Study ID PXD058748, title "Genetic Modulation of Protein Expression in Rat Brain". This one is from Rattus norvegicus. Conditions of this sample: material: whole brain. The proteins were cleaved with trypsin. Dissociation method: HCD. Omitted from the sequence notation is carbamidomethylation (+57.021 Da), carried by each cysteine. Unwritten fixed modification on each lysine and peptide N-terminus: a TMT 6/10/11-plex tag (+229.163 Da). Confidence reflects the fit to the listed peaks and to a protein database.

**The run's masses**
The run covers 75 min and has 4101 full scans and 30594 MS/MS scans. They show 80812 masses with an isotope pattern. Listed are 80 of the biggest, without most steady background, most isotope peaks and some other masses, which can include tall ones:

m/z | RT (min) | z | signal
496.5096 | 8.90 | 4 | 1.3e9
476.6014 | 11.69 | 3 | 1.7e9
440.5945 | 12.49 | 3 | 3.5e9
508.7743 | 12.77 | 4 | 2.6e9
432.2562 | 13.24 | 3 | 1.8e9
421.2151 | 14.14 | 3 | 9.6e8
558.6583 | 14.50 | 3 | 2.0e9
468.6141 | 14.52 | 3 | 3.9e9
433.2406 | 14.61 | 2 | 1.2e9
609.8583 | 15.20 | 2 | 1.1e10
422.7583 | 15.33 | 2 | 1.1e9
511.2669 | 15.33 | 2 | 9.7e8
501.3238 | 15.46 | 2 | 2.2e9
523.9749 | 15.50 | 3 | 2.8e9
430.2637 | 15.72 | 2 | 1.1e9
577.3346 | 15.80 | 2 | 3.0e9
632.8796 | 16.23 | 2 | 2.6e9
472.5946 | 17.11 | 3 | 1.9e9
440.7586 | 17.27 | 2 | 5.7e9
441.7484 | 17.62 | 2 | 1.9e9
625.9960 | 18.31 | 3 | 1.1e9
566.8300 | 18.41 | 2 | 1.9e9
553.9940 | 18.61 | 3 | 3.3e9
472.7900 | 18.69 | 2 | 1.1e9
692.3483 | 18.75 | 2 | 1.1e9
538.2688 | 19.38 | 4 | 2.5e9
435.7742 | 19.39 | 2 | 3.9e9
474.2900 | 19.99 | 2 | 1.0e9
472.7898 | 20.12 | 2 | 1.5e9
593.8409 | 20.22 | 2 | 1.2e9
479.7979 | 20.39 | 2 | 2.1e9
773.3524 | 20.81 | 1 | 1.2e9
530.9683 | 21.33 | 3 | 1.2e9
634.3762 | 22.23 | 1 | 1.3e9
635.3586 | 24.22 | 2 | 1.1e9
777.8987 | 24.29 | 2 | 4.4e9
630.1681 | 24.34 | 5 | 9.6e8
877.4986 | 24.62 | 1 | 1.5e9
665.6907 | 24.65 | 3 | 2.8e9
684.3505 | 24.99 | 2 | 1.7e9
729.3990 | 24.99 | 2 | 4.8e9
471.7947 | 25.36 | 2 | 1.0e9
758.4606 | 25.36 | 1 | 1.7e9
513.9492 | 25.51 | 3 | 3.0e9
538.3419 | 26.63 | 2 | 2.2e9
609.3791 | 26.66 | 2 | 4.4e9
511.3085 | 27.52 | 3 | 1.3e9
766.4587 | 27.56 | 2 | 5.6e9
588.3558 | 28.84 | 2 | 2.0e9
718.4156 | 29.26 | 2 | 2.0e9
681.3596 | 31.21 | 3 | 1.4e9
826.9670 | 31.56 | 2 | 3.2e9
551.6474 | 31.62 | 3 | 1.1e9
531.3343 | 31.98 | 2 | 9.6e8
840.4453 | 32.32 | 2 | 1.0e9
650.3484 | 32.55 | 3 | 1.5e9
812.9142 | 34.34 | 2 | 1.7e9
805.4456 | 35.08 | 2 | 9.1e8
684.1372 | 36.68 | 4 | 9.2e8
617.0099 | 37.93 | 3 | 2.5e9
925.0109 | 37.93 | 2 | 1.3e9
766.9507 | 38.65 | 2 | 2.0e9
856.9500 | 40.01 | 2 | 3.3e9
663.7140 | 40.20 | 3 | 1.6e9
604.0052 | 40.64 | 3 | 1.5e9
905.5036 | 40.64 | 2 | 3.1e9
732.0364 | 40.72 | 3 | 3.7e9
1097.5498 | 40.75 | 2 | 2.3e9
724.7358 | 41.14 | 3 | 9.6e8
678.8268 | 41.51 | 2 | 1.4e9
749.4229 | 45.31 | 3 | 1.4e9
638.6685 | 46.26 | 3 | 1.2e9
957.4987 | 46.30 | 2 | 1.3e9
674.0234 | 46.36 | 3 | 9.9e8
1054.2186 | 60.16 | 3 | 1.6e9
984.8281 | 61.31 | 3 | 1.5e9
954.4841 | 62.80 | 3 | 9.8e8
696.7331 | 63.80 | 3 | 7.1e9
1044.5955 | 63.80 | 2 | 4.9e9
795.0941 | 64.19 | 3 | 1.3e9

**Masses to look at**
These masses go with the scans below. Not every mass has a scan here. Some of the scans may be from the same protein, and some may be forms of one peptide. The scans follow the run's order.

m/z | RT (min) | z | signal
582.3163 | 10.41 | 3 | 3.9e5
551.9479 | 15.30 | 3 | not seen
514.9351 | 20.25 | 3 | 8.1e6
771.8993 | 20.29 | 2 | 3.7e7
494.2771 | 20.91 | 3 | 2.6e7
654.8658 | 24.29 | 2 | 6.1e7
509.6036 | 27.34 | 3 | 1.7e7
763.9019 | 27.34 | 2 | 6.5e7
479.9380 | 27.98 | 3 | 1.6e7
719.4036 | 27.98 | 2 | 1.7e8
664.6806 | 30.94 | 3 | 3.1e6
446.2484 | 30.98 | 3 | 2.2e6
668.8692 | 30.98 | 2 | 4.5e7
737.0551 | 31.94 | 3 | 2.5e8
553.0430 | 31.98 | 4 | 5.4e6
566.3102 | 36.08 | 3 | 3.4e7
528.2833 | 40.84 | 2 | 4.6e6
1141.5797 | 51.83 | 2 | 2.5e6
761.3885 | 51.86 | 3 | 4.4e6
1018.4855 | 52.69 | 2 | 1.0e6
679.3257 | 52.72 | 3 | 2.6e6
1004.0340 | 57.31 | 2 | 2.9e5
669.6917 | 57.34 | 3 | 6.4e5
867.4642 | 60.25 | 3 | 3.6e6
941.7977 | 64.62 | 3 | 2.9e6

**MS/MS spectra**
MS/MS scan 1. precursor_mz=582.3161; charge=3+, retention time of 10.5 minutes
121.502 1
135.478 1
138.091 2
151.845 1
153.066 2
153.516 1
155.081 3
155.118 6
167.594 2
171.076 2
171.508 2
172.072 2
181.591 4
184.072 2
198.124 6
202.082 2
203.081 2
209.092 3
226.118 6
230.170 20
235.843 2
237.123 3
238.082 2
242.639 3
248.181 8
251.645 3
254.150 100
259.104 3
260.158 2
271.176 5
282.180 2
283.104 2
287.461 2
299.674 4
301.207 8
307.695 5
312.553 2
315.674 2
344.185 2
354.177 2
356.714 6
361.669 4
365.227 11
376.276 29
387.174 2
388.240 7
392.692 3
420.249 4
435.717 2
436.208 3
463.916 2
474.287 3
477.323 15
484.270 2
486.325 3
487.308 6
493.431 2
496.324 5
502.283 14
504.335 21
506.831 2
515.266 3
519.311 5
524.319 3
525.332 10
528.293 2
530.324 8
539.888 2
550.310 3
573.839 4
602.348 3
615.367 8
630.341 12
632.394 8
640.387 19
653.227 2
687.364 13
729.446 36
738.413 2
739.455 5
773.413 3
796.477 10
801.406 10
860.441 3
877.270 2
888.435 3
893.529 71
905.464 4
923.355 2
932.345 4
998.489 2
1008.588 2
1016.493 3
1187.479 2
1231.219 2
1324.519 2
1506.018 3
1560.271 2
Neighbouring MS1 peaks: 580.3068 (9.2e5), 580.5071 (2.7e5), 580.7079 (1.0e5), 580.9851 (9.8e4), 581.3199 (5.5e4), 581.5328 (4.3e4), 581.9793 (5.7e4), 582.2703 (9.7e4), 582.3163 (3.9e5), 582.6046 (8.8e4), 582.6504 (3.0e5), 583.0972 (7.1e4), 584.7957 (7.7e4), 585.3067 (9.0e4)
Peptide call: ASNQGNSQPQQK 99%
From: Rap guanine nucleotide exchange factor 4 (Rapgef4, D3KR63)
Assignments:
230.170: cleaved tag
259.104: internal-GNS
301.207: b1
354.177: internal-QPQ
356.714: y4-NH3(2+)
365.227: y4(2+)
376.276: y1
388.240: b2
474.287: a3
484.270: b3-H2O
486.325: y2-H2O
487.308: y2-NH3
502.283: b3
504.335: y2
602.348: a4
615.367: y3-NH3
630.341: b4
632.394: y3
687.364: b5
729.446: y4
773.413: a6
801.406: b6
860.441: a7
888.435: b7
998.489: b8-H2O
1016.493: b8

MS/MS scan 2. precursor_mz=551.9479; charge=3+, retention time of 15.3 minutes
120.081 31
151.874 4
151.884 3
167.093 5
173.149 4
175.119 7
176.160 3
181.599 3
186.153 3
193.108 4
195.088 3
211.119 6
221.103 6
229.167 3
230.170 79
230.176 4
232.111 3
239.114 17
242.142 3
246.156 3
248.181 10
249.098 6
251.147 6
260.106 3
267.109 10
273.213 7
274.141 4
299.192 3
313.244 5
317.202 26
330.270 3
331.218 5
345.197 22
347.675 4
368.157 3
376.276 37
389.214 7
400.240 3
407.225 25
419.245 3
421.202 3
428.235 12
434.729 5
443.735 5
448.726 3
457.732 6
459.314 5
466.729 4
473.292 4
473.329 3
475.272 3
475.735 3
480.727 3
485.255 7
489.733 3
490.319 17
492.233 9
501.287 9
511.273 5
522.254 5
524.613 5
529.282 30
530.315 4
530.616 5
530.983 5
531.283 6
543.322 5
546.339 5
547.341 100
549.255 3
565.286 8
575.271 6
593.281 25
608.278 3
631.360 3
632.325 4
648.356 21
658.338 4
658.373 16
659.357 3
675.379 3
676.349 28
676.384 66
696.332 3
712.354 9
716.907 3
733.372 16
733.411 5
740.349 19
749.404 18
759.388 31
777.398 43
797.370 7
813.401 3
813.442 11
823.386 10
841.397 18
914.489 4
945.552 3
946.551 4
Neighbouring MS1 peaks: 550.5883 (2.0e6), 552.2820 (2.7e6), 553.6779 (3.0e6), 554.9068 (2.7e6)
Peptide call: DM[+15.9949]TFTHEGNK 99%
From: Rap guanine nucleotide exchange factor 4 (Rapgef4, D3KR63)
Assignments:
120.081: immonium F
211.119: internal-TH-CO
221.103: internal-TH-H2O
230.170: cleaved tag
239.114: internal-TH
249.098: internal-HE-H2O
267.109: internal-HE
317.202: a1
345.197: b1
368.157: internal-THE
376.276: y1
407.225: y5(2+)
428.235: b2-CH4SO
473.292: y2-NH3
480.727: b6-H2O(2+)
489.733: b6(2+)
490.319: y2
492.233: b2
529.282: b3-CH4SO
530.315: y3-NH3
530.616: p-CH4SO(3+)
531.283: y7(2+)
547.341: y3
565.286: a3
575.271: b3-H2O
593.281: b3
658.373: y4-H2O
659.357: y4-NH3
676.349: b4-CH4SO
676.384: y4
712.354: a4
740.349: b4
777.398: b5-CH4SO
813.401: a5
813.442: y5
823.386: b5-H2O
841.397: b5
914.489: y6

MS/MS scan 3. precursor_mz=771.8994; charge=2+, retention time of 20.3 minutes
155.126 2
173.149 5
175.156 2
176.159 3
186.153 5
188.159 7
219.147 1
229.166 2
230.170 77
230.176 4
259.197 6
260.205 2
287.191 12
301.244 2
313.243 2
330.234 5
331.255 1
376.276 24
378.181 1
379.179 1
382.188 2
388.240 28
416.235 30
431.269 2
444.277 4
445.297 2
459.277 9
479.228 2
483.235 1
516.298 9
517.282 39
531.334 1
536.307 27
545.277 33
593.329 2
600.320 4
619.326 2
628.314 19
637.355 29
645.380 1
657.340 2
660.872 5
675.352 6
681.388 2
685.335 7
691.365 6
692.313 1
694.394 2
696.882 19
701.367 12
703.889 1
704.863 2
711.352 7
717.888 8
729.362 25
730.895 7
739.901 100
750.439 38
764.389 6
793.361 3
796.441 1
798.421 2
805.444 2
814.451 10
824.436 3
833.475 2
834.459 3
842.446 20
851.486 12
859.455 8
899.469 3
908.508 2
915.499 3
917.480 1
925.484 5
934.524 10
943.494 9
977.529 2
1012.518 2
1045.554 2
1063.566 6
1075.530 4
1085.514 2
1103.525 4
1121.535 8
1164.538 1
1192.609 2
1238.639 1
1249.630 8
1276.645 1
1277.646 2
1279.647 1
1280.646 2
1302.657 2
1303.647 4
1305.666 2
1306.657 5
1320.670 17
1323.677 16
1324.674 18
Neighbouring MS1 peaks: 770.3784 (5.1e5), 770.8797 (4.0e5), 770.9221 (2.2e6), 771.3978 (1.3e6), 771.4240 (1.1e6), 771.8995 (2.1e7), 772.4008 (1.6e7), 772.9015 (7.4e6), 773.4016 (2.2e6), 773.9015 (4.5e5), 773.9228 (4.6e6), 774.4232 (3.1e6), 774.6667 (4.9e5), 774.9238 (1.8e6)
Peptide call: GEEM[+15.9949]TLTCK 99%
From: Neural cell adhesion molecule 2 (Ncam2, A0ABK0LEM6)
Assignments:
230.170: cleaved tag
259.197: a1
287.191: b1
376.276: y1
388.240: a2
416.235: b2
517.282: a3
536.307: y2
545.277: b3
628.314: b4-CH4SO
637.355: y3
692.313: b4
729.362: b5-CH4SO
739.901: p-CH4SO(2+)
750.439: y4
793.361: b5
833.475: y5-H2O
834.459: y5-NH3
842.446: b6-CH4SO
851.486: y5
934.524: y6-CH4SO
943.494: b7-CH4SO
1063.566: y7-CH4SO
1103.525: b8-CH4SO
1192.609: y8-CH4SO

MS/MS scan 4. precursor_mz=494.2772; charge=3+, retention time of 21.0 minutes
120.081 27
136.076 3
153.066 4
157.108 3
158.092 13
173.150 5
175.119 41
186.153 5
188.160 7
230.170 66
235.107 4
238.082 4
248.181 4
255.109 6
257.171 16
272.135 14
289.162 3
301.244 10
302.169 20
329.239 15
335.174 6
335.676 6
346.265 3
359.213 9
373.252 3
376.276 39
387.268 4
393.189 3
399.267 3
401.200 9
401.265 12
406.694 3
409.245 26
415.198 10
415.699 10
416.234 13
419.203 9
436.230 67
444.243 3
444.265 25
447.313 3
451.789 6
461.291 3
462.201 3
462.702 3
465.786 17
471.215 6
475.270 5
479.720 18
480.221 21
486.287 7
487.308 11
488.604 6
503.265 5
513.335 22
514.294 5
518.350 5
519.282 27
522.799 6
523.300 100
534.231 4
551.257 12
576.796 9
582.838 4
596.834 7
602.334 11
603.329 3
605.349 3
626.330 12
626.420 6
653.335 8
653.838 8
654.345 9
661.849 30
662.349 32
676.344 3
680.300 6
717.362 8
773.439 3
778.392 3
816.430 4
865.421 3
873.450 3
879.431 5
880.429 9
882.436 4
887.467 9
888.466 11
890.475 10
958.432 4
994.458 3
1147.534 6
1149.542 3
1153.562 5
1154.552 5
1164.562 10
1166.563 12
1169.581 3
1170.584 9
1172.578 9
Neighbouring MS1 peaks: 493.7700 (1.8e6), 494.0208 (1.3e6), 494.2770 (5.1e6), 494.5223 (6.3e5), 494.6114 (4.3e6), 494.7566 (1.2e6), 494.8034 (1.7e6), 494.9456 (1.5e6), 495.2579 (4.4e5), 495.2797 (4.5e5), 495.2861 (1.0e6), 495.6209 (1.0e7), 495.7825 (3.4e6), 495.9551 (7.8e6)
Peptide call: VDKEDFNR 99%
From: Rap guanine nucleotide exchange factor 4 (Rapgef4, D3KR63)
Assignments:
120.081: immonium F
157.108: y1-H2O
158.092: y1-NH3
175.119: y1
230.170: cleaved tag
272.135: y2-NH3
289.162: y2
301.244: a1
329.239: b1
401.265: b3(2+)
419.203: y3-NH3
436.230: y3
444.265: b2
465.786: b4(2+)
488.604: p-NH3(3+)
514.294: b5-H2O(2+)
519.282: y6(2+)
523.300: b5(2+)
534.231: y4-NH3
551.257: y4
576.796: y7(2+)
596.834: b6(2+)
602.334: internal-DKE
680.300: y5
717.362: internal-DKED

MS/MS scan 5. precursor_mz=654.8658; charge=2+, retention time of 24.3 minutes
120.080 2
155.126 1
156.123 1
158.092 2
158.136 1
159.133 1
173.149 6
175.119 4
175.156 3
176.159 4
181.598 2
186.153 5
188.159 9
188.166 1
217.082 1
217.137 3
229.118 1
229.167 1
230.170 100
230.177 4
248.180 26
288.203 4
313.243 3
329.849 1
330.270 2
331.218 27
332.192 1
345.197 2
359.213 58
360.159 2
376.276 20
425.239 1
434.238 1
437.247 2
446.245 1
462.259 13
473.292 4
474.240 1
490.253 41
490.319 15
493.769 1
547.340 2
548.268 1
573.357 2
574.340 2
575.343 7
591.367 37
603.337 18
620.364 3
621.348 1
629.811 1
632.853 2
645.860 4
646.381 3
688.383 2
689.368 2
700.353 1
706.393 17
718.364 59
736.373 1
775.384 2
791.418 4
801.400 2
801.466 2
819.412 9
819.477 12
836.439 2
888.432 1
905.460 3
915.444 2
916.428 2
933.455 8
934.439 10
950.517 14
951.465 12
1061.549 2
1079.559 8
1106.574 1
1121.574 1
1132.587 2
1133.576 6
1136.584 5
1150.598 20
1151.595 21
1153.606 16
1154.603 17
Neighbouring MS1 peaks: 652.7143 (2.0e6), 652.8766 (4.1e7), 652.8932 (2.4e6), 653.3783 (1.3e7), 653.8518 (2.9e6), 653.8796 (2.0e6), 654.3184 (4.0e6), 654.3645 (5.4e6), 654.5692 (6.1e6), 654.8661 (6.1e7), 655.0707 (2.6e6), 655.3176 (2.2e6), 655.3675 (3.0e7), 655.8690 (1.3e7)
Peptide call: EMLDTNK 99%
From: AP-3 complex subunit beta (Ap3b2, A0ABK0LE23)
Assignments:
217.082: internal-DT
229.118: internal-LD
230.170: cleaved tag
331.218: a1
359.213: b1
360.159: internal-MLD
376.276: y1
462.259: a2
473.292: y2-NH3
490.253: b2
490.319: y2
573.357: y3-H2O
574.340: y3-NH3
575.343: a3
591.367: y3
603.337: b3
645.860: p-H2O(2+)
688.383: y4-H2O
689.368: y4-NH3
700.353: b4-H2O
706.393: y4
718.364: b4
791.418: a5
801.400: b5-H2O
801.466: y5-H2O
819.412: b5
819.477: y5
905.460: a6
915.444: b6-H2O
916.428: b6-NH3
933.455: b6
950.517: y6

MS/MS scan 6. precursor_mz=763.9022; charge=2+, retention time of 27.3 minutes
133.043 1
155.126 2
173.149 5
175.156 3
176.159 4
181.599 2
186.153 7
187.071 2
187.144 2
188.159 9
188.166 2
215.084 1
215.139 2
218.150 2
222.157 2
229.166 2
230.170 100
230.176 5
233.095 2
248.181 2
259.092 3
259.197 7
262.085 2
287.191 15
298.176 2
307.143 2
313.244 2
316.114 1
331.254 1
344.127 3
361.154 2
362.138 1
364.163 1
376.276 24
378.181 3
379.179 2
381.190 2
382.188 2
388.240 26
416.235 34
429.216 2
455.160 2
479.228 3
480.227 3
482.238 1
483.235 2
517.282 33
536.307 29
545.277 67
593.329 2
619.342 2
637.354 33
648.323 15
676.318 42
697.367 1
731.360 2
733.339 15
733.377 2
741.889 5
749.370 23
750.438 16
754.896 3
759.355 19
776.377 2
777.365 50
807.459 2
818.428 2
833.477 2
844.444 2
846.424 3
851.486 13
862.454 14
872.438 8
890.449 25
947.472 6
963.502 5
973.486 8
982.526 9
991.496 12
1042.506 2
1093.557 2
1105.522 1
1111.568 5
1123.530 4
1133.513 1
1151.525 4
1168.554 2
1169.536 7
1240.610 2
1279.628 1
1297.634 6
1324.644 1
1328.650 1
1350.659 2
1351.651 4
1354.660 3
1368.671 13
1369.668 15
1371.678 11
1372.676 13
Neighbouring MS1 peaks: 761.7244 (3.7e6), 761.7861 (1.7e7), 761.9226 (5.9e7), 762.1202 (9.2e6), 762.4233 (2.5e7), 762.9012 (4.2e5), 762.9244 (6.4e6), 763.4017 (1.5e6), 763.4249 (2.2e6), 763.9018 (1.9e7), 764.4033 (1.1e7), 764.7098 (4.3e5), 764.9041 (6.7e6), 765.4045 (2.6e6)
Against scan 3, the neutral mass is about 15.99 Da lighter. Recurring here: that scan's b1, b2, b3, y1, y2, y3, y4 and y5. Moved by the same mass: that scan's b4 to 676.318, b5 to 777.365.
Peptide call: GEEMTLTCK 99%
From: Neural cell adhesion molecule 2 (Ncam2, A0ABK0LEM6)
Assignments:
133.043: immonium C(cam)
187.144: internal-TL-CO
215.084: internal-MT-H2O
215.139: internal-TL
230.170: cleaved tag
233.095: internal-MT
259.092: internal-EE
259.197: a1
262.085: internal-TC
287.191: b1
344.127: internal-EMT-H2O
362.138: internal-EMT
376.276: y1
388.240: a2
416.235: b2
517.282: a3
536.307: y2
545.277: b3
619.342: y3-H2O
637.354: y3
648.323: a4
676.318: b4
749.370: a5
750.438: y4
754.896: p-H2O(2+)
759.355: b5-H2O
777.365: b5
833.477: y5-H2O
851.486: y5
862.454: a6
872.438: b6-H2O
890.449: b6
963.502: a7
973.486: b7-H2O
982.526: y6
991.496: b7
1093.557: y7-H2O
1111.568: y7
1123.530: a8
1133.513: b8-H2O
1151.525: b8
1240.610: y8

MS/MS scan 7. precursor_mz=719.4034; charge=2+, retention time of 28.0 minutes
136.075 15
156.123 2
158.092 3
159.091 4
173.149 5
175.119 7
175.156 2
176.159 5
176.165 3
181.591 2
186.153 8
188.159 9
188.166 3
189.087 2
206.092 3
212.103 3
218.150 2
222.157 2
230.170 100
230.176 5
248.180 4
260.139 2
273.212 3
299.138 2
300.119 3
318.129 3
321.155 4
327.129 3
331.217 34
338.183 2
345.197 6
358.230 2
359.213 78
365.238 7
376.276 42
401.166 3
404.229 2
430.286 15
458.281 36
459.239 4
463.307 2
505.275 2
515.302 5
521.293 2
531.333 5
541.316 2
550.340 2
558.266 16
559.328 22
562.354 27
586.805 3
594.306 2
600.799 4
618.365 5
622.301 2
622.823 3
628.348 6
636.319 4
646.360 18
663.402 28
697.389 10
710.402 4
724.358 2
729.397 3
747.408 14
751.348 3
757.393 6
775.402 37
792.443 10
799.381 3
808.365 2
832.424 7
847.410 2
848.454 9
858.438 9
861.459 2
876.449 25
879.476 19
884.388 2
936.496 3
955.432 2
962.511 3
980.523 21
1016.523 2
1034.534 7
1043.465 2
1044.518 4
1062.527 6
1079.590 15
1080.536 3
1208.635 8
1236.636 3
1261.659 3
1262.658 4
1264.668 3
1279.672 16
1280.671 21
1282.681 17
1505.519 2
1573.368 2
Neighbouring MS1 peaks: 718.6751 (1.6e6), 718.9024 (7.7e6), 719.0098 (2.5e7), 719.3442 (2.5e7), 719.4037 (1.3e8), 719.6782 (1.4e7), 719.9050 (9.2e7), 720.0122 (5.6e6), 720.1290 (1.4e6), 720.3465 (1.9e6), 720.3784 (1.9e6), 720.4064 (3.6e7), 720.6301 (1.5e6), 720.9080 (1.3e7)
Peptide call: EVTSETWK 99%
From: Neural cell adhesion molecule 2 (Ncam2, A0ABK0LEM6)
Assignments:
159.091: immonium W
189.087: internal-TS
230.170: cleaved tag
300.119: internal-TSE-H2O
318.129: internal-TSE
331.217: a1
359.213: b1
376.276: y1
430.286: a2
458.281: b2
531.333: a3
541.316: b3-H2O
559.328: b3
562.354: y2
618.365: a4
628.348: b4-H2O
646.360: b4
663.402: y3
710.402: p-H2O(2+)
747.408: a5
757.393: b5-H2O
775.402: b5
792.443: y4
848.454: a6
858.438: b6-H2O
861.459: y5-H2O
876.449: b6
879.476: y5
962.511: y6-H2O
980.523: y6
1034.534: a7
1044.518: b7-H2O
1062.527: b7
1079.590: y7

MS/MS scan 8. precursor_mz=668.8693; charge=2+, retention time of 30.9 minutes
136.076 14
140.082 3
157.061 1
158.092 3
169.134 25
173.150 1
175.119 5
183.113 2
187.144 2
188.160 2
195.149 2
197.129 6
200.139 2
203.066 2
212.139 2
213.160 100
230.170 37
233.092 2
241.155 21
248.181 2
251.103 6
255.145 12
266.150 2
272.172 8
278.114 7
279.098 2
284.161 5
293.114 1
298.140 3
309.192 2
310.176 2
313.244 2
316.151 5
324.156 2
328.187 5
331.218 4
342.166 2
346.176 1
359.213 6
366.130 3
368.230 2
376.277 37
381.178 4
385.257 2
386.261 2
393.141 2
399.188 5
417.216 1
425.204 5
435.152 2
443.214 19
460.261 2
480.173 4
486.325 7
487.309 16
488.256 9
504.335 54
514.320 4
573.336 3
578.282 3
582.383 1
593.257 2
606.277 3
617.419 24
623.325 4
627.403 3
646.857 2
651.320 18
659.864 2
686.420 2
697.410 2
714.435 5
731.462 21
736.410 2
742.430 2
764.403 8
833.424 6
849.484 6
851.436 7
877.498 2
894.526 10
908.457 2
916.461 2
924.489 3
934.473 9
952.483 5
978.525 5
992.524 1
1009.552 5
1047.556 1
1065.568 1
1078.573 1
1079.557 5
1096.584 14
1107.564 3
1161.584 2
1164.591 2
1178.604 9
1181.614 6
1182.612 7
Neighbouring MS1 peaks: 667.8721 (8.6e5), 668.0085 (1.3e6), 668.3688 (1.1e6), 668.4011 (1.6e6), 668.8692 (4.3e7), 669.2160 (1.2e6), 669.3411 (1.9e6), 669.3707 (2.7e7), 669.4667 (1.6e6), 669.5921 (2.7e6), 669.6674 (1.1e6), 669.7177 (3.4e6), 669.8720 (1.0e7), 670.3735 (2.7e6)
Peptide call: EEYISTLPR 99%
From: Rho GTPase-activating protein 5 (Arhgap5, A6HBI5)
Assignments:
136.076: immonium Y
158.092: y1-NH3
175.119: y1
230.170: cleaved tag
255.145: y2-NH3
272.172: y2
331.218: a1
359.213: b1
368.230: y3-NH3
385.257: y3
460.261: a2
488.256: b2
573.336: y5
623.325: a3
651.320: b3
659.864: p-H2O(2+)
686.420: y6
736.410: a4
764.403: b4
833.424: b5-H2O
849.484: y7
851.436: b5
924.489: a6
934.473: b6-H2O
952.483: b6
978.525: y8
1047.556: b7-H2O
1065.568: b7

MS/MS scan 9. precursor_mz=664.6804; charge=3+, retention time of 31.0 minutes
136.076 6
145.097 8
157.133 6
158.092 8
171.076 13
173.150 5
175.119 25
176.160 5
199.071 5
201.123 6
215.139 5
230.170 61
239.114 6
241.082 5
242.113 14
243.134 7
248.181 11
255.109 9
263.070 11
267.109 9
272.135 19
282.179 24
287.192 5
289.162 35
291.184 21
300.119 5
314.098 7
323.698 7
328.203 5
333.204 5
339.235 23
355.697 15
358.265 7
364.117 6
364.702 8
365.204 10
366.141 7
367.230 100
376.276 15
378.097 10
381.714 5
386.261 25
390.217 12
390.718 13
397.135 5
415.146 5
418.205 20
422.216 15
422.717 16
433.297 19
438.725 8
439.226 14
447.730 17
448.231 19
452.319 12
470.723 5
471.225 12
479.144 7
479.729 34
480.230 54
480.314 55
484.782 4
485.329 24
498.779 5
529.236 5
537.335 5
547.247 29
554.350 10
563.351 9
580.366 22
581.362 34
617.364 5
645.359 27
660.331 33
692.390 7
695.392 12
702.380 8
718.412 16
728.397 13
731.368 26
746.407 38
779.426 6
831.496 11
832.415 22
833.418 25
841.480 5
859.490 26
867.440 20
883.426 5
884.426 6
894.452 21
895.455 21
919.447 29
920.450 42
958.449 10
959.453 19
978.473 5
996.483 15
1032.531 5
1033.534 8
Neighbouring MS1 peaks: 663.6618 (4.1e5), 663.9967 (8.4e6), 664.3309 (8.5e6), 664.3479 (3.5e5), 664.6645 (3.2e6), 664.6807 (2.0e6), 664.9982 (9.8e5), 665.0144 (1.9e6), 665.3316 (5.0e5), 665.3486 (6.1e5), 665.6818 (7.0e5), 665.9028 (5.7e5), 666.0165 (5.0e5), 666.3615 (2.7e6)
Peptide call: GVVCTLHEGDDFGK 99%
From: Rap guanine nucleotide exchange factor 4 (Rapgef4, D3KR63)
Assignments:
230.170: cleaved tag
287.192: b1
358.265: a2
376.276: y1
386.261: b2
433.297: y2
485.329: b3
498.779: b7(2+)
580.366: y3
617.364: a4
645.359: b4
695.392: y4
718.412: a5
728.397: b5-H2O
746.407: b5
831.496: a6
841.480: b6-H2O
859.490: b6
867.440: y6
978.473: y7-H2O
996.483: y7
Probable second peptide in the scan: HITM[+15.9949]DDLSTALEENR/3 at m/z 664.00, with y1 175.119, y2 289.162, y3 418.205, b2 480.314, y4 547.247, b3 581.362, y5 660.331, y6 731.368, y7 832.415, y8 919.447, b6 958.449, y9 1032.531

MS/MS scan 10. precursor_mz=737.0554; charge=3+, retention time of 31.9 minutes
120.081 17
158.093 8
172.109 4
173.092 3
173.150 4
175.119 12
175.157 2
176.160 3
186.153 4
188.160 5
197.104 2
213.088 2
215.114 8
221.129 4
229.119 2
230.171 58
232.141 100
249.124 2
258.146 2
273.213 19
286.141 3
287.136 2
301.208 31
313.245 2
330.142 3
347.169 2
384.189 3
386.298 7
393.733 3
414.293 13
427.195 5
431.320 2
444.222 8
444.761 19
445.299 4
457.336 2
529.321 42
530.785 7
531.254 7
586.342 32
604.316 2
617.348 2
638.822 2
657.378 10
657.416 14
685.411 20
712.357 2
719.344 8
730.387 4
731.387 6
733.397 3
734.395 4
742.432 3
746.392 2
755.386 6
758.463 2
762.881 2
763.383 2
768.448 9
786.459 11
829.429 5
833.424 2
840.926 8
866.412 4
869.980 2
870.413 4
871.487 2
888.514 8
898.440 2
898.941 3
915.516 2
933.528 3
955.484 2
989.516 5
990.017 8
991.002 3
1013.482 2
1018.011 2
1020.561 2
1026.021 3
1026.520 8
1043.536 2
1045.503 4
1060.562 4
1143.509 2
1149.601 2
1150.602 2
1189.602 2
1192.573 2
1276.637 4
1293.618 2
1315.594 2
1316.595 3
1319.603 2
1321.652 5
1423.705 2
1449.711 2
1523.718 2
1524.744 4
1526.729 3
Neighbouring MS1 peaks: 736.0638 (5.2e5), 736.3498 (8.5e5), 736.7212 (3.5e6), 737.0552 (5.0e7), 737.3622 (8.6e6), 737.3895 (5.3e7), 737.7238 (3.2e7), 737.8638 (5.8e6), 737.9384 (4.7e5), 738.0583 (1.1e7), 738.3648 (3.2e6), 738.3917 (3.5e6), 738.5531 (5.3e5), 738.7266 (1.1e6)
Peptide call: AIDGVTFSEGDKSPDGR 99%
From: Neural cell adhesion molecule 2 (Ncam2, A0ABK0LEM6)
Assignments:
120.081: immonium F
158.093: y1-NH3
175.119: y1
213.088: internal-PD
215.114: y2-NH3
221.129: internal-TF-CO
229.119: internal-ID
230.171: cleaved tag
232.141: y2
249.124: internal-TF
258.146: internal-GVT
273.213: a1
286.141: internal-IDG
301.208: b1
330.142: y3-NH3
347.169: y3
386.298: a2
414.293: b2
427.195: y4-NH3
444.222: y4
444.761: y6(2+)
445.299: internal-KS
529.321: b3
530.785: y8(2+)
531.254: y5
586.342: b4
617.348: internal-GDKS
638.822: y10(2+)
657.378: internal-DKSP
657.416: a5
685.411: b5
712.357: y11(2+)
731.387: p-NH3(3+)
758.463: a6
762.881: y12(2+)
763.383: y12(2+) iso1
768.448: b6-H2O
786.459: b6
840.926: y14(2+)
871.487: y6-NH3
888.514: y6
898.440: y15(2+)
898.941: y15(2+) iso1
915.516: b7-H2O
933.528: b7
989.516: b15(2+)
990.017: b15(2+) iso1
1020.561: b8
1043.536: y8-NH3
1060.562: y8
1149.601: b9
1150.602: b9 iso1
1189.602: y9
1276.637: y10
1321.652: b11
1423.705: y11
1524.744: y12

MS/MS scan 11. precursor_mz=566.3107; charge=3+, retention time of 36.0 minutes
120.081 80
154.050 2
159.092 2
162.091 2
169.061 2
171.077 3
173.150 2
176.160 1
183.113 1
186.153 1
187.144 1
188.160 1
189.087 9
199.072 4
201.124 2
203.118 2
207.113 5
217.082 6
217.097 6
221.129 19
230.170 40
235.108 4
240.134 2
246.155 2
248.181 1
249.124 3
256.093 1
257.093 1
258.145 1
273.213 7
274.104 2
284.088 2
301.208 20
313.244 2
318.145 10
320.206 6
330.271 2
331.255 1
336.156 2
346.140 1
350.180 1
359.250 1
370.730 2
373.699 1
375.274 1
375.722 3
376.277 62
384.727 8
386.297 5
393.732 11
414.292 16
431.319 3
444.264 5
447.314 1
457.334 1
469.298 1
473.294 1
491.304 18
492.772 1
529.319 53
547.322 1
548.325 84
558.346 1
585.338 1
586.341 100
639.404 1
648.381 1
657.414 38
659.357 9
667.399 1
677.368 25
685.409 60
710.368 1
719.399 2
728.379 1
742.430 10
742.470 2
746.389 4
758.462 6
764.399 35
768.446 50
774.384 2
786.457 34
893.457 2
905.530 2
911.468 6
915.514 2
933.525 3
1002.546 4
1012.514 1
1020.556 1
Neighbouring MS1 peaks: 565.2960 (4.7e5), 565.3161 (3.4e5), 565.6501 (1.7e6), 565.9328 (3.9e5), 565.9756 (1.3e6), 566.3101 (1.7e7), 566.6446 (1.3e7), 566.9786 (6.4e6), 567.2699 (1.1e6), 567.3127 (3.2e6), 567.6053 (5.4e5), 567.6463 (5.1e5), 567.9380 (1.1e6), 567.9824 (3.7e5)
Against scan 10, this peptide measures about 512.23 Da lighter. Shared peaks include scan 10's b1, b2, b3, b4, b5, b6, b7 and b8. Shifted by that mass: that scan's y6 to 376.277 (y1 here), y8 to 548.325 (y3 here), y9 to 677.368 (y4 here), y10 to 764.399 (y5 here), y11 to 911.468 (y6 here).
Peptide call: AIDGVTFSEGDK 99%
From: Neural cell adhesion molecule 2 (Ncam2, A0ABK0LEM6)
Assignments:
120.081: immonium F
183.113: internal-VT-H2O
189.087: internal-SE-CO
199.072: internal-SE-H2O
201.124: internal-VT
207.113: internal-FS-CO
217.082: internal-SE
217.097: internal-FS-H2O
221.129: internal-TF-CO
230.170: cleaved tag
235.108: internal-FS
240.134: internal-GVT-H2O
246.155: y2(2+)
249.124: internal-TF
256.093: internal-SEG-H2O
258.145: internal-GVT
273.213: a1
274.104: internal-SEG
301.208: b1
318.145: internal-TFS-H2O
336.156: internal-TFS
359.250: y1-NH3
373.699: y5-H2O(2+)
376.277: y1
386.297: a2
414.292: b2
473.294: y2-H2O
491.304: y2
529.319: b3
548.325: y3
558.346: a4
586.341: b4
657.414: a5
659.357: y4-H2O
667.399: b5-H2O
677.368: y4
685.409: b5
746.389: y5-H2O
758.462: a6
764.399: y5
768.446: b6-H2O
786.457: b6
893.457: y6-H2O
905.530: a7
911.468: y6
915.514: b7-H2O
933.525: b7
1002.546: b8-H2O
1012.514: y7
1020.556: b8

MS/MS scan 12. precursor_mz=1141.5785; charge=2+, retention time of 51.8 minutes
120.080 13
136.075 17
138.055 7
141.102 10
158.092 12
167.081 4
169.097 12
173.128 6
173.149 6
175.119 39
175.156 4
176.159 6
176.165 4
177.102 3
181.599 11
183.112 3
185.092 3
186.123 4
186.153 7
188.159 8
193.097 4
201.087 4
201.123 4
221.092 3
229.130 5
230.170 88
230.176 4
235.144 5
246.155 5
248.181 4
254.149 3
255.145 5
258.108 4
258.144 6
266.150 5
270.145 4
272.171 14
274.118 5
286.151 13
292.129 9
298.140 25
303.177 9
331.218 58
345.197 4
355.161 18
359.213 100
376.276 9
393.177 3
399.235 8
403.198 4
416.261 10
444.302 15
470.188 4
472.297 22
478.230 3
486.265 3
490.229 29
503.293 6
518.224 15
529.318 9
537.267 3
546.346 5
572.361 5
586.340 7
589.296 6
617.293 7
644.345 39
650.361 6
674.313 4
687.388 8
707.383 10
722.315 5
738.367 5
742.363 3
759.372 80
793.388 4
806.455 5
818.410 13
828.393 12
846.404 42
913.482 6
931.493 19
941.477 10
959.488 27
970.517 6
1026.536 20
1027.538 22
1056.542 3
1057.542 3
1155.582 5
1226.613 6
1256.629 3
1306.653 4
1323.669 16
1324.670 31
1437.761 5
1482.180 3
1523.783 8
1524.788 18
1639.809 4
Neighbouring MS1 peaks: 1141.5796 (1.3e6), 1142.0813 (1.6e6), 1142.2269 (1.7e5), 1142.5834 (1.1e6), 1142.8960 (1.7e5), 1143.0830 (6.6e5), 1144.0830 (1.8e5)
Peptide call: ELGDDSLPAEGYVGFSLGAR 99%
From: Ankyrin 3 (Ank3, A0ABK0M8U1)
Assignments:
120.080: immonium F
136.075: immonium Y
141.102: internal-PA-CO
158.092: y1-NH3
169.097: internal-PA
173.128: internal-SL-CO
175.119: y1
183.112: internal-SL-H2O
193.097: internal-GY-CO
201.087: internal-AE
201.123: internal-SL
221.092: internal-GY
229.130: y2-NH3
230.170: cleaved tag
246.155: y2
258.108: internal-AEG
258.144: internal-SLG
274.118: internal-GFS-H2O
286.151: y3-NH3
292.129: internal-GFS
298.140: internal-PAE
303.177: y3
331.218: a1
355.161: internal-PAEG
359.213: b1
399.235: y4-NH3
416.261: y4
444.302: a2
472.297: b2
486.265: y5-NH3
503.293: y5
518.224: internal-PAEGY
529.318: b3
617.293: internal-PAEGYV
644.345: b4
650.361: y6
707.383: y7
759.372: b5
806.455: y8
818.410: a6
828.393: b6-H2O
846.404: b6
931.493: a7
941.477: b7-H2O
959.488: b7
1026.536: y10
1027.538: y10 iso1
1056.542: b8
1057.542: b8 iso1
1155.582: y11
1226.613: y12
1256.629: b10
1306.653: y13-NH3
1323.669: y13
1523.783: y15

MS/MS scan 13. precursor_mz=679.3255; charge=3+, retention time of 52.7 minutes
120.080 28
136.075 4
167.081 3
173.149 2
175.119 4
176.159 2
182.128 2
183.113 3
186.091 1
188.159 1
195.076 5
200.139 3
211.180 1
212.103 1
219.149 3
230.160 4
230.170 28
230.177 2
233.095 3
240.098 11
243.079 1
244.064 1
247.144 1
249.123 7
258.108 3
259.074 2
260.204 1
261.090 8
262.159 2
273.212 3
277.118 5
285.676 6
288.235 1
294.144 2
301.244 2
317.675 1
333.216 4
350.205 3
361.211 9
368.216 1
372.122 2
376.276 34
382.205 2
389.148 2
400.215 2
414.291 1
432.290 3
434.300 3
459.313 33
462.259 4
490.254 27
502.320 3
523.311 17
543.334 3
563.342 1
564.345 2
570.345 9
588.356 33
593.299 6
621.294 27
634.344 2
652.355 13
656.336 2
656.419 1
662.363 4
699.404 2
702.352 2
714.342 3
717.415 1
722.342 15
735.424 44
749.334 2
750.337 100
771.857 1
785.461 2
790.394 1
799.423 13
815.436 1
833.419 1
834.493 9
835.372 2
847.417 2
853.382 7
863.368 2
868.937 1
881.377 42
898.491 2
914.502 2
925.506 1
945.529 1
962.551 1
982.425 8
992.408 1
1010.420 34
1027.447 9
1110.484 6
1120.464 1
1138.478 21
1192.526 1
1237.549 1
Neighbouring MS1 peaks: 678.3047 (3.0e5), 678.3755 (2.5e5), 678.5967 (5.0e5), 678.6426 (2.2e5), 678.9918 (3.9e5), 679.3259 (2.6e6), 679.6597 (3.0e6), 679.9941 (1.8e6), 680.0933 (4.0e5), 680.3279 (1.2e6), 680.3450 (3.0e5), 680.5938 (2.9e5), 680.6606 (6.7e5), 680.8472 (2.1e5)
Peptide call: MEMEMEQVFEM[+15.9949]K 99%
From: Septin-7 (Septin7, Q9WVC0)
Assignments:
120.080: immonium F
219.149: internal-VF-CO
230.160: y2-CH4SO(2+)
230.170: cleaved tag
233.095: internal-EM-CO
240.098: internal-EQ-H2O
243.079: internal-EM-H2O
247.144: internal-VF
249.123: internal-FE-CO
258.108: internal-EQ
261.090: internal-EM
262.159: y2(2+)
277.118: internal-FE
317.675: y3-H2O(2+)
333.216: a1
361.211: b1
368.216: y4-CH4SO(2+)
376.276: y1
389.148: internal-MEQ
400.215: y4(2+)
459.313: y2-CH4SO
462.259: a2
490.254: b2
523.311: y2
588.356: y3-CH4SO
593.299: a3
621.294: b3
634.344: y3-H2O
652.355: y3
722.342: a4
735.424: y4-CH4SO
750.337: b4
799.423: y4
834.493: y5-CH4SO
853.382: a5
863.368: b5-H2O
881.377: b5
898.491: y5
962.551: y6-CH4SO
982.425: a6
992.408: b6-H2O
1010.420: b6
1110.484: a7
1120.464: b7-H2O
1138.478: b7
1237.549: b8

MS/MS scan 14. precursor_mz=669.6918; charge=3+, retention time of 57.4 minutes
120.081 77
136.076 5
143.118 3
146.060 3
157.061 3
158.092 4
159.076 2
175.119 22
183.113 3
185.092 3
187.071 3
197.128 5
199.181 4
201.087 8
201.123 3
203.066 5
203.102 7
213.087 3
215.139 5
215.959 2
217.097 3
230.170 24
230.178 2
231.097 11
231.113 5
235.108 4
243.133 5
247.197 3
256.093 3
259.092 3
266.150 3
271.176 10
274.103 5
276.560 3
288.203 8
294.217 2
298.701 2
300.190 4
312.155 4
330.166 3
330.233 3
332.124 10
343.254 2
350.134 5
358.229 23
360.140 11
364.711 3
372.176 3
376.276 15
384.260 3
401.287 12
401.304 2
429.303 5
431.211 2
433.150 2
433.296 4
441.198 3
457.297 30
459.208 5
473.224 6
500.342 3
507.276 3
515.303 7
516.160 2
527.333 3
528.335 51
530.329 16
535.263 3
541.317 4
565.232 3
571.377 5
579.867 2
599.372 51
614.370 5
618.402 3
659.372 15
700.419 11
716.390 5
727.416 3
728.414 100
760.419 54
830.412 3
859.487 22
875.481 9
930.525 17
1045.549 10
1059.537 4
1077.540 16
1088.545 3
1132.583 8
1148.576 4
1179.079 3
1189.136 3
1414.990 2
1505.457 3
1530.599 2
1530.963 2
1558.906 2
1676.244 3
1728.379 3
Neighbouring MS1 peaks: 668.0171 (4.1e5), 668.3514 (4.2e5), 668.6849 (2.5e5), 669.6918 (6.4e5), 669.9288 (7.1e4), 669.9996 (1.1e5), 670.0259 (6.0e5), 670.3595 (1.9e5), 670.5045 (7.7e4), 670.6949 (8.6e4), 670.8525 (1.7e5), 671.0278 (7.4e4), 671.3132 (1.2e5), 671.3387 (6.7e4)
Peptide call: QVAAEFSDAVTEEILR 99%
From: Prolyl 3-hydroxylase OGFOD1 (Ogfod1, A0ABK0M6J4)
Assignments:
120.081: immonium F
158.092: y1-NH3
159.076: internal-DA-CO
175.119: y1
183.113: internal-VT-H2O
187.071: internal-DA
201.087: internal-AE
201.123: internal-VT
203.066: internal-SD
203.102: internal-TE-CO
213.087: internal-TE-H2O
215.139: internal-EI-CO
217.097: internal-FS-H2O
230.170: cleaved tag
231.097: internal-TE
235.108: internal-FS
243.133: internal-EI
256.093: internal-SDA-H2O
259.092: internal-EE
271.176: y2-NH3
274.103: internal-SDA
288.203: y2
312.155: internal-VTE-H2O
330.166: internal-VTE
330.233: a1
332.124: internal-FSD-H2O
350.134: internal-FSD
358.229: b1
360.140: internal-TEE
372.176: internal-EEI
384.260: y3-NH3
401.287: y3
429.303: a2
457.297: b2
459.208: internal-VTEE
473.224: internal-TEEI
500.342: a3
528.335: b3
530.329: y4
571.377: a4
599.372: b4
659.372: y5
700.419: a5
728.414: b5
760.419: y6
859.487: y7
875.481: b6
930.525: y8
1045.549: y9
1059.537: b8-H2O
1077.540: b8
1132.583: y10
1148.576: b9

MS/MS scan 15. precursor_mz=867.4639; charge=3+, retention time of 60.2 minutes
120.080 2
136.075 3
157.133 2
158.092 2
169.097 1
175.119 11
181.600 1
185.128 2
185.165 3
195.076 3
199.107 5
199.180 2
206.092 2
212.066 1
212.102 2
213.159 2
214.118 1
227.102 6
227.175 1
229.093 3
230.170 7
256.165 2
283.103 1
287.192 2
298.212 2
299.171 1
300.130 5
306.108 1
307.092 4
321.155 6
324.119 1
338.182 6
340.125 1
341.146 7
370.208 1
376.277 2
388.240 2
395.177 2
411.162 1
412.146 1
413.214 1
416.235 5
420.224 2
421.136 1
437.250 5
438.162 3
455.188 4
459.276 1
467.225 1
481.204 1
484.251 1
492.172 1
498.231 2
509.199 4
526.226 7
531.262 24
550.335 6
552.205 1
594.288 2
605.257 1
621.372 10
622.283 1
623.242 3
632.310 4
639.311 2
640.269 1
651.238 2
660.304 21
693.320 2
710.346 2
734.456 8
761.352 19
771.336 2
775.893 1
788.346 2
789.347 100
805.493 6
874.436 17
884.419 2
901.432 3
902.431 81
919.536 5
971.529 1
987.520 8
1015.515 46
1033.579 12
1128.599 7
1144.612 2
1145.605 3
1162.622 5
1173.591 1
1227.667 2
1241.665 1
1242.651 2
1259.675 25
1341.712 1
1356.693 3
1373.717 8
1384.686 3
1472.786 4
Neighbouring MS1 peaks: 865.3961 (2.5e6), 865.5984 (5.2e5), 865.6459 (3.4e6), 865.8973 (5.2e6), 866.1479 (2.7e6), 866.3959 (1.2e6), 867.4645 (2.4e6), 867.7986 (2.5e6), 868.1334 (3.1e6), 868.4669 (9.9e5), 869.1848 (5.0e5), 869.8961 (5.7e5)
Peptide call: GEDEELLIVNPENNALALVYR 99%
From: Prolyl 3-hydroxylase OGFOD1 (Ogfod1, A0ABK0M6J4)
Assignments:
136.075: immonium Y
157.133: internal-AL-CO
158.092: y1-NH3
175.119: y1
185.128: internal-AL
185.165: internal-IV-CO
199.107: internal-PE-CO
199.180: internal-LL-CO
212.102: internal-NP
213.159: internal-IV
214.118: internal-VN
227.102: internal-PE
227.175: internal-LL
229.093: internal-NN
230.170: cleaved tag
256.165: internal-ALA
287.192: b1
298.212: internal-LAL
299.171: internal-NAL
300.130: internal-NNA
321.155: y2-NH3
338.182: y2
341.146: internal-NPE
370.208: internal-NALA
388.240: a2
413.214: internal-NNAL
416.235: b2
420.224: y3-NH3
437.250: y3
455.188: internal-NPEN
526.226: internal-PENNA
531.262: b3
550.335: y4
621.372: y5
632.310: a4
639.311: internal-PENNAL
660.304: b4
734.456: y6
761.352: a5
771.336: b5-H2O
789.347: b5
805.493: y7
874.436: a6
884.419: b6-H2O
902.431: b6
919.536: y8
987.520: a7
1015.515: b7
1033.579: y9
1128.599: b8
1144.612: y10-H2O
1145.605: y10-NH3
1162.622: y10
1227.667: b9
1241.665: y11-H2O
1242.651: y11-NH3
1259.675: y11
1341.712: b10
1356.693: y12-NH3
1373.717: y12
1472.786: y13

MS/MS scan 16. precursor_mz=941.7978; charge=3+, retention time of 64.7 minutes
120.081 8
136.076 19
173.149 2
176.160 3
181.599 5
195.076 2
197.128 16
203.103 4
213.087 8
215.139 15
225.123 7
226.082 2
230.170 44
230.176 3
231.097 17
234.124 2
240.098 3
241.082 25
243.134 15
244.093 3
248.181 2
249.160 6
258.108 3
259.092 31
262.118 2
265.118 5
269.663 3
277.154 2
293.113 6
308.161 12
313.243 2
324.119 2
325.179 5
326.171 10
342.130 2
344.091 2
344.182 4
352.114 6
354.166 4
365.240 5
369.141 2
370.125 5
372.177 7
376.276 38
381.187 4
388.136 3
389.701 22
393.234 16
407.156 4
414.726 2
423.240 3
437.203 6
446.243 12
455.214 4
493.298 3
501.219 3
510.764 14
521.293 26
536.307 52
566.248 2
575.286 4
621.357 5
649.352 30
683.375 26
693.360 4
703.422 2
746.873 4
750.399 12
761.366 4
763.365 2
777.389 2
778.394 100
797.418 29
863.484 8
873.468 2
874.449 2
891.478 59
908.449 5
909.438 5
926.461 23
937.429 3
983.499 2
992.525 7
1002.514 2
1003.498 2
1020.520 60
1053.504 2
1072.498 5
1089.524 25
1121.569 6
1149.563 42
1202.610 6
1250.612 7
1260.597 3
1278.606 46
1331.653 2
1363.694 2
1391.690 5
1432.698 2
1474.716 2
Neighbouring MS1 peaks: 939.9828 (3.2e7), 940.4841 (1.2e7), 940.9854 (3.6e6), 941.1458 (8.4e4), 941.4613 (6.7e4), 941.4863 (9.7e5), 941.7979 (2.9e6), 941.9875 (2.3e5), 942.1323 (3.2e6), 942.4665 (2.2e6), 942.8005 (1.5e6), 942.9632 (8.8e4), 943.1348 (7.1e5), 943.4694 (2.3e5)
Peptide call: YQQELEEEITELYENFCK 99%
From: Atlastin-3 (Atl3, Q0ZHH6)
Assignments:
120.081: immonium F
136.076: immonium Y
197.128: internal-IT-H2O
203.103: internal-TE-CO
213.087: internal-TE-H2O
215.139: internal-IT
225.123: internal-EL-H2O
226.082: internal-EN-H2O
230.170: cleaved tag
231.097: internal-TE
234.124: internal-NF-CO
240.098: internal-QE-H2O
241.082: internal-EE-H2O
243.134: internal-EL
244.093: internal-EN
249.160: internal-LY-CO
258.108: internal-QE
259.092: internal-EE
262.118: internal-NF
265.118: internal-YE-CO
277.154: internal-LY
293.113: internal-YE
326.171: internal-EIT-H2O
344.182: internal-EIT
354.166: internal-ELE-H2O
365.240: a1
370.125: internal-EEE-H2O
372.177: internal-ELE
376.276: y1
388.136: internal-EEE
393.234: b1
407.156: internal-YEN
493.298: a2
501.219: internal-ELEE
521.293: b2
536.307: y2
621.357: a3
649.352: b3
683.375: y3
750.399: a4
761.366: b4-NH3
778.394: b4
797.418: y4
863.484: a5
873.468: b5-H2O
874.449: b5-NH3
891.478: b5
908.449: y5-H2O
909.438: y5-NH3
926.461: y5
992.525: a6
1002.514: b6-H2O
1003.498: b6-NH3
1020.520: b6
1072.498: y6-NH3
1089.524: y6
1121.569: a7
1149.563: b7
1202.610: y7
1250.612: a8
1260.597: b8-H2O
1278.606: b8
1331.653: y8
1363.694: a9
1391.690: b9
1432.698: y9
1474.716: b10-H2O

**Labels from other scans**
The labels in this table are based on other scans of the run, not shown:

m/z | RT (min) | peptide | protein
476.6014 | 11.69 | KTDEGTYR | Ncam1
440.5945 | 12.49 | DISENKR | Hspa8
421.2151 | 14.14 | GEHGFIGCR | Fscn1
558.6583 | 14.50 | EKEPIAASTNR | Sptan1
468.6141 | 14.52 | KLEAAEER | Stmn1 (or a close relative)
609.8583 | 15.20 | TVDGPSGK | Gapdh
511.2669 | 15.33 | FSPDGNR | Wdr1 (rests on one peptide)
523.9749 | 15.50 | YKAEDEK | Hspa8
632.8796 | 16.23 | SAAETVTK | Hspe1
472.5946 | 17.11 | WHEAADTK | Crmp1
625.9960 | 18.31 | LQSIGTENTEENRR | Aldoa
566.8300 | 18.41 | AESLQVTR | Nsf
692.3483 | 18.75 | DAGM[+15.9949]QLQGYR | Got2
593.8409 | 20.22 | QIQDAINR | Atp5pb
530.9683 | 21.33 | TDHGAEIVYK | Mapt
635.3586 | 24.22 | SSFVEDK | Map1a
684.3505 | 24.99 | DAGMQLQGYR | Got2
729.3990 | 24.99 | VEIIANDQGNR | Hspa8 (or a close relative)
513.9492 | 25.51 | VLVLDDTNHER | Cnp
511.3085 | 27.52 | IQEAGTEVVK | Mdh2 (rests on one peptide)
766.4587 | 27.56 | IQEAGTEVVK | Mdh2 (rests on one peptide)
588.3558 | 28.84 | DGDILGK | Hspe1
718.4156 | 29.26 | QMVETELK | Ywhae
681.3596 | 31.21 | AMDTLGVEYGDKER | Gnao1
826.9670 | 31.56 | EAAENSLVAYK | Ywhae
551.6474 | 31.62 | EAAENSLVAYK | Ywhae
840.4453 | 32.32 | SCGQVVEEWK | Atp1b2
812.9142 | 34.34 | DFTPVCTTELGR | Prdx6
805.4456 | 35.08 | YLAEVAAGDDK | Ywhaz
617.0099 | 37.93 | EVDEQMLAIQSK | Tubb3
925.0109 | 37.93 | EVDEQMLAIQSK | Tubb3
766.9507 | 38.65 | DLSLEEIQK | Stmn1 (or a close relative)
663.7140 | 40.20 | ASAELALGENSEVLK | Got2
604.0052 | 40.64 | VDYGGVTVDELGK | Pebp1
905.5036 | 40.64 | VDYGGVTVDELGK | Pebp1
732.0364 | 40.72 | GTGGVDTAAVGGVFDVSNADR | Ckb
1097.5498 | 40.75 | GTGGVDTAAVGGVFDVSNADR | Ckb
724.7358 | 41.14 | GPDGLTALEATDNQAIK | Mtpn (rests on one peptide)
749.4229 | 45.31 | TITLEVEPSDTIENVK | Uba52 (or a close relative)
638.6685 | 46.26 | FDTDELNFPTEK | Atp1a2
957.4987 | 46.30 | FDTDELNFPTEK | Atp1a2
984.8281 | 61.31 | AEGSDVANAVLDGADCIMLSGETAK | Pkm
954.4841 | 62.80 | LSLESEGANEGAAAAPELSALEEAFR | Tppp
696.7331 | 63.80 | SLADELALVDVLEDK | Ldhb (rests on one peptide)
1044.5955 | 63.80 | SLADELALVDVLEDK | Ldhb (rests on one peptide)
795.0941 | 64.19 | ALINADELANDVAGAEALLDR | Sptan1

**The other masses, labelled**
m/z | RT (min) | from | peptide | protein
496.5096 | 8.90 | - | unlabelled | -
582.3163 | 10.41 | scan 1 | ASNQGNSQPQQK | Rapgef4
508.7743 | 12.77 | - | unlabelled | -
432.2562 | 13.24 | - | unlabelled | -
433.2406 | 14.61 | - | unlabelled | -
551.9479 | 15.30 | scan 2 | DM[+15.9949]TFTHEGNK | Rapgef4
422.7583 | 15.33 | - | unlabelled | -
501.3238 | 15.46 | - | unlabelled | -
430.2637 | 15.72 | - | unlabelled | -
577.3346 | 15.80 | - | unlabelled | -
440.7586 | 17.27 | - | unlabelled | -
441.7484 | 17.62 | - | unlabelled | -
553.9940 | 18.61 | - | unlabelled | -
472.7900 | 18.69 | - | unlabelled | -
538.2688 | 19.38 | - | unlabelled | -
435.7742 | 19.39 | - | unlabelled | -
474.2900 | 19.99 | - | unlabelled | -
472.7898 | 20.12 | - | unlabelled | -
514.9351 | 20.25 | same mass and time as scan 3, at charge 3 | GEEM[+15.9949]TLTCK | Ncam2
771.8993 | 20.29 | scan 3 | GEEM[+15.9949]TLTCK | Ncam2
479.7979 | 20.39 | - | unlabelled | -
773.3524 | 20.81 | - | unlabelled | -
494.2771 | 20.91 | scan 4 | VDKEDFNR | Rapgef4
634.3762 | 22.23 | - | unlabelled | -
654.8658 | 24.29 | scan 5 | EMLDTNK | Ap3b2
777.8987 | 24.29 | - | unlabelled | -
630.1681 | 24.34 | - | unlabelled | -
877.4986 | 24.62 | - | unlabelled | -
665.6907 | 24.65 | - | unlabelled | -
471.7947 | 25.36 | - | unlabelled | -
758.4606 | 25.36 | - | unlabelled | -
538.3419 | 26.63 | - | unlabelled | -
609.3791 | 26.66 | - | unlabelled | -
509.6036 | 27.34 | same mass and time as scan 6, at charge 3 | GEEMTLTCK | Ncam2
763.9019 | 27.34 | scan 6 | GEEMTLTCK | Ncam2
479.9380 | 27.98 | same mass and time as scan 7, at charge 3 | EVTSETWK | Ncam2
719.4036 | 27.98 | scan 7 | EVTSETWK | Ncam2
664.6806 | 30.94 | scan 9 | GVVCTLHEGDDFGK | Rapgef4
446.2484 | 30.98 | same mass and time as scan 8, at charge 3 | EEYISTLPR | Arhgap5
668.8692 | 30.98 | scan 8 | EEYISTLPR | Arhgap5
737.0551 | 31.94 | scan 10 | AIDGVTFSEGDKSPDGR | Ncam2
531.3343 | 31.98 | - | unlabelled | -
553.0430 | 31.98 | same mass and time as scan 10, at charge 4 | AIDGVTFSEGDKSPDGR | Ncam2
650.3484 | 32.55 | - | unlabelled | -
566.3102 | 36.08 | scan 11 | AIDGVTFSEGDK | Ncam2
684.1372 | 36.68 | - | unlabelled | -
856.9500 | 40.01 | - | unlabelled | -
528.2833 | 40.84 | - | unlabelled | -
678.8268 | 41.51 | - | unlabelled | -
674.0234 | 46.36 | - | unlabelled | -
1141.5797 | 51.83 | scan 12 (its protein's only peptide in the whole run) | ELGDDSLPAEGYVGFSLGAR | Ank3 (rests on one peptide)
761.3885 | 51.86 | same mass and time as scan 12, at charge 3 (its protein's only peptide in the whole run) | ELGDDSLPAEGYVGFSLGAR | Ank3 (rests on one peptide)
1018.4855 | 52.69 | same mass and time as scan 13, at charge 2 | MEMEMEQVFEM[+15.9949]K | Septin7
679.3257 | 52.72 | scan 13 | MEMEMEQVFEM[+15.9949]K | Septin7
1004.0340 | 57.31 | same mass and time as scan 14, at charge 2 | QVAAEFSDAVTEEILR | Ogfod1
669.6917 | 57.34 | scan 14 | QVAAEFSDAVTEEILR | Ogfod1
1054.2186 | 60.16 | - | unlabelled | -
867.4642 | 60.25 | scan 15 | GEDEELLIVNPENNALALVYR | Ogfod1
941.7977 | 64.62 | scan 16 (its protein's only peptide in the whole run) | YQQELEEEITELYENFCK | Atl3 (rests on one peptide)

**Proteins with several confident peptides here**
- Scans 1, 2, 4 and 9: 4 peptides of Rap guanine nucleotide exchange factor 4 (Rapgef4, D3KR63). These scans cover residues 410-423, 448-455, 486-497 and 930-939 of its 1011 residues.
- Scans 3, 6, 7, 10 and 11: 4 peptides of Neural cell adhesion molecule 2 (Ncam2, A0ABK0LEM6). These scans cover residues 225-233, 337-353 and 536-543 of its 837 residues.
- Scans 14 and 15: 2 peptides of Prolyl 3-hydroxylase OGFOD1 (Ogfod1, A0ABK0M6J4). These scans cover residues 21-36 and 488-508 of its 550 residues.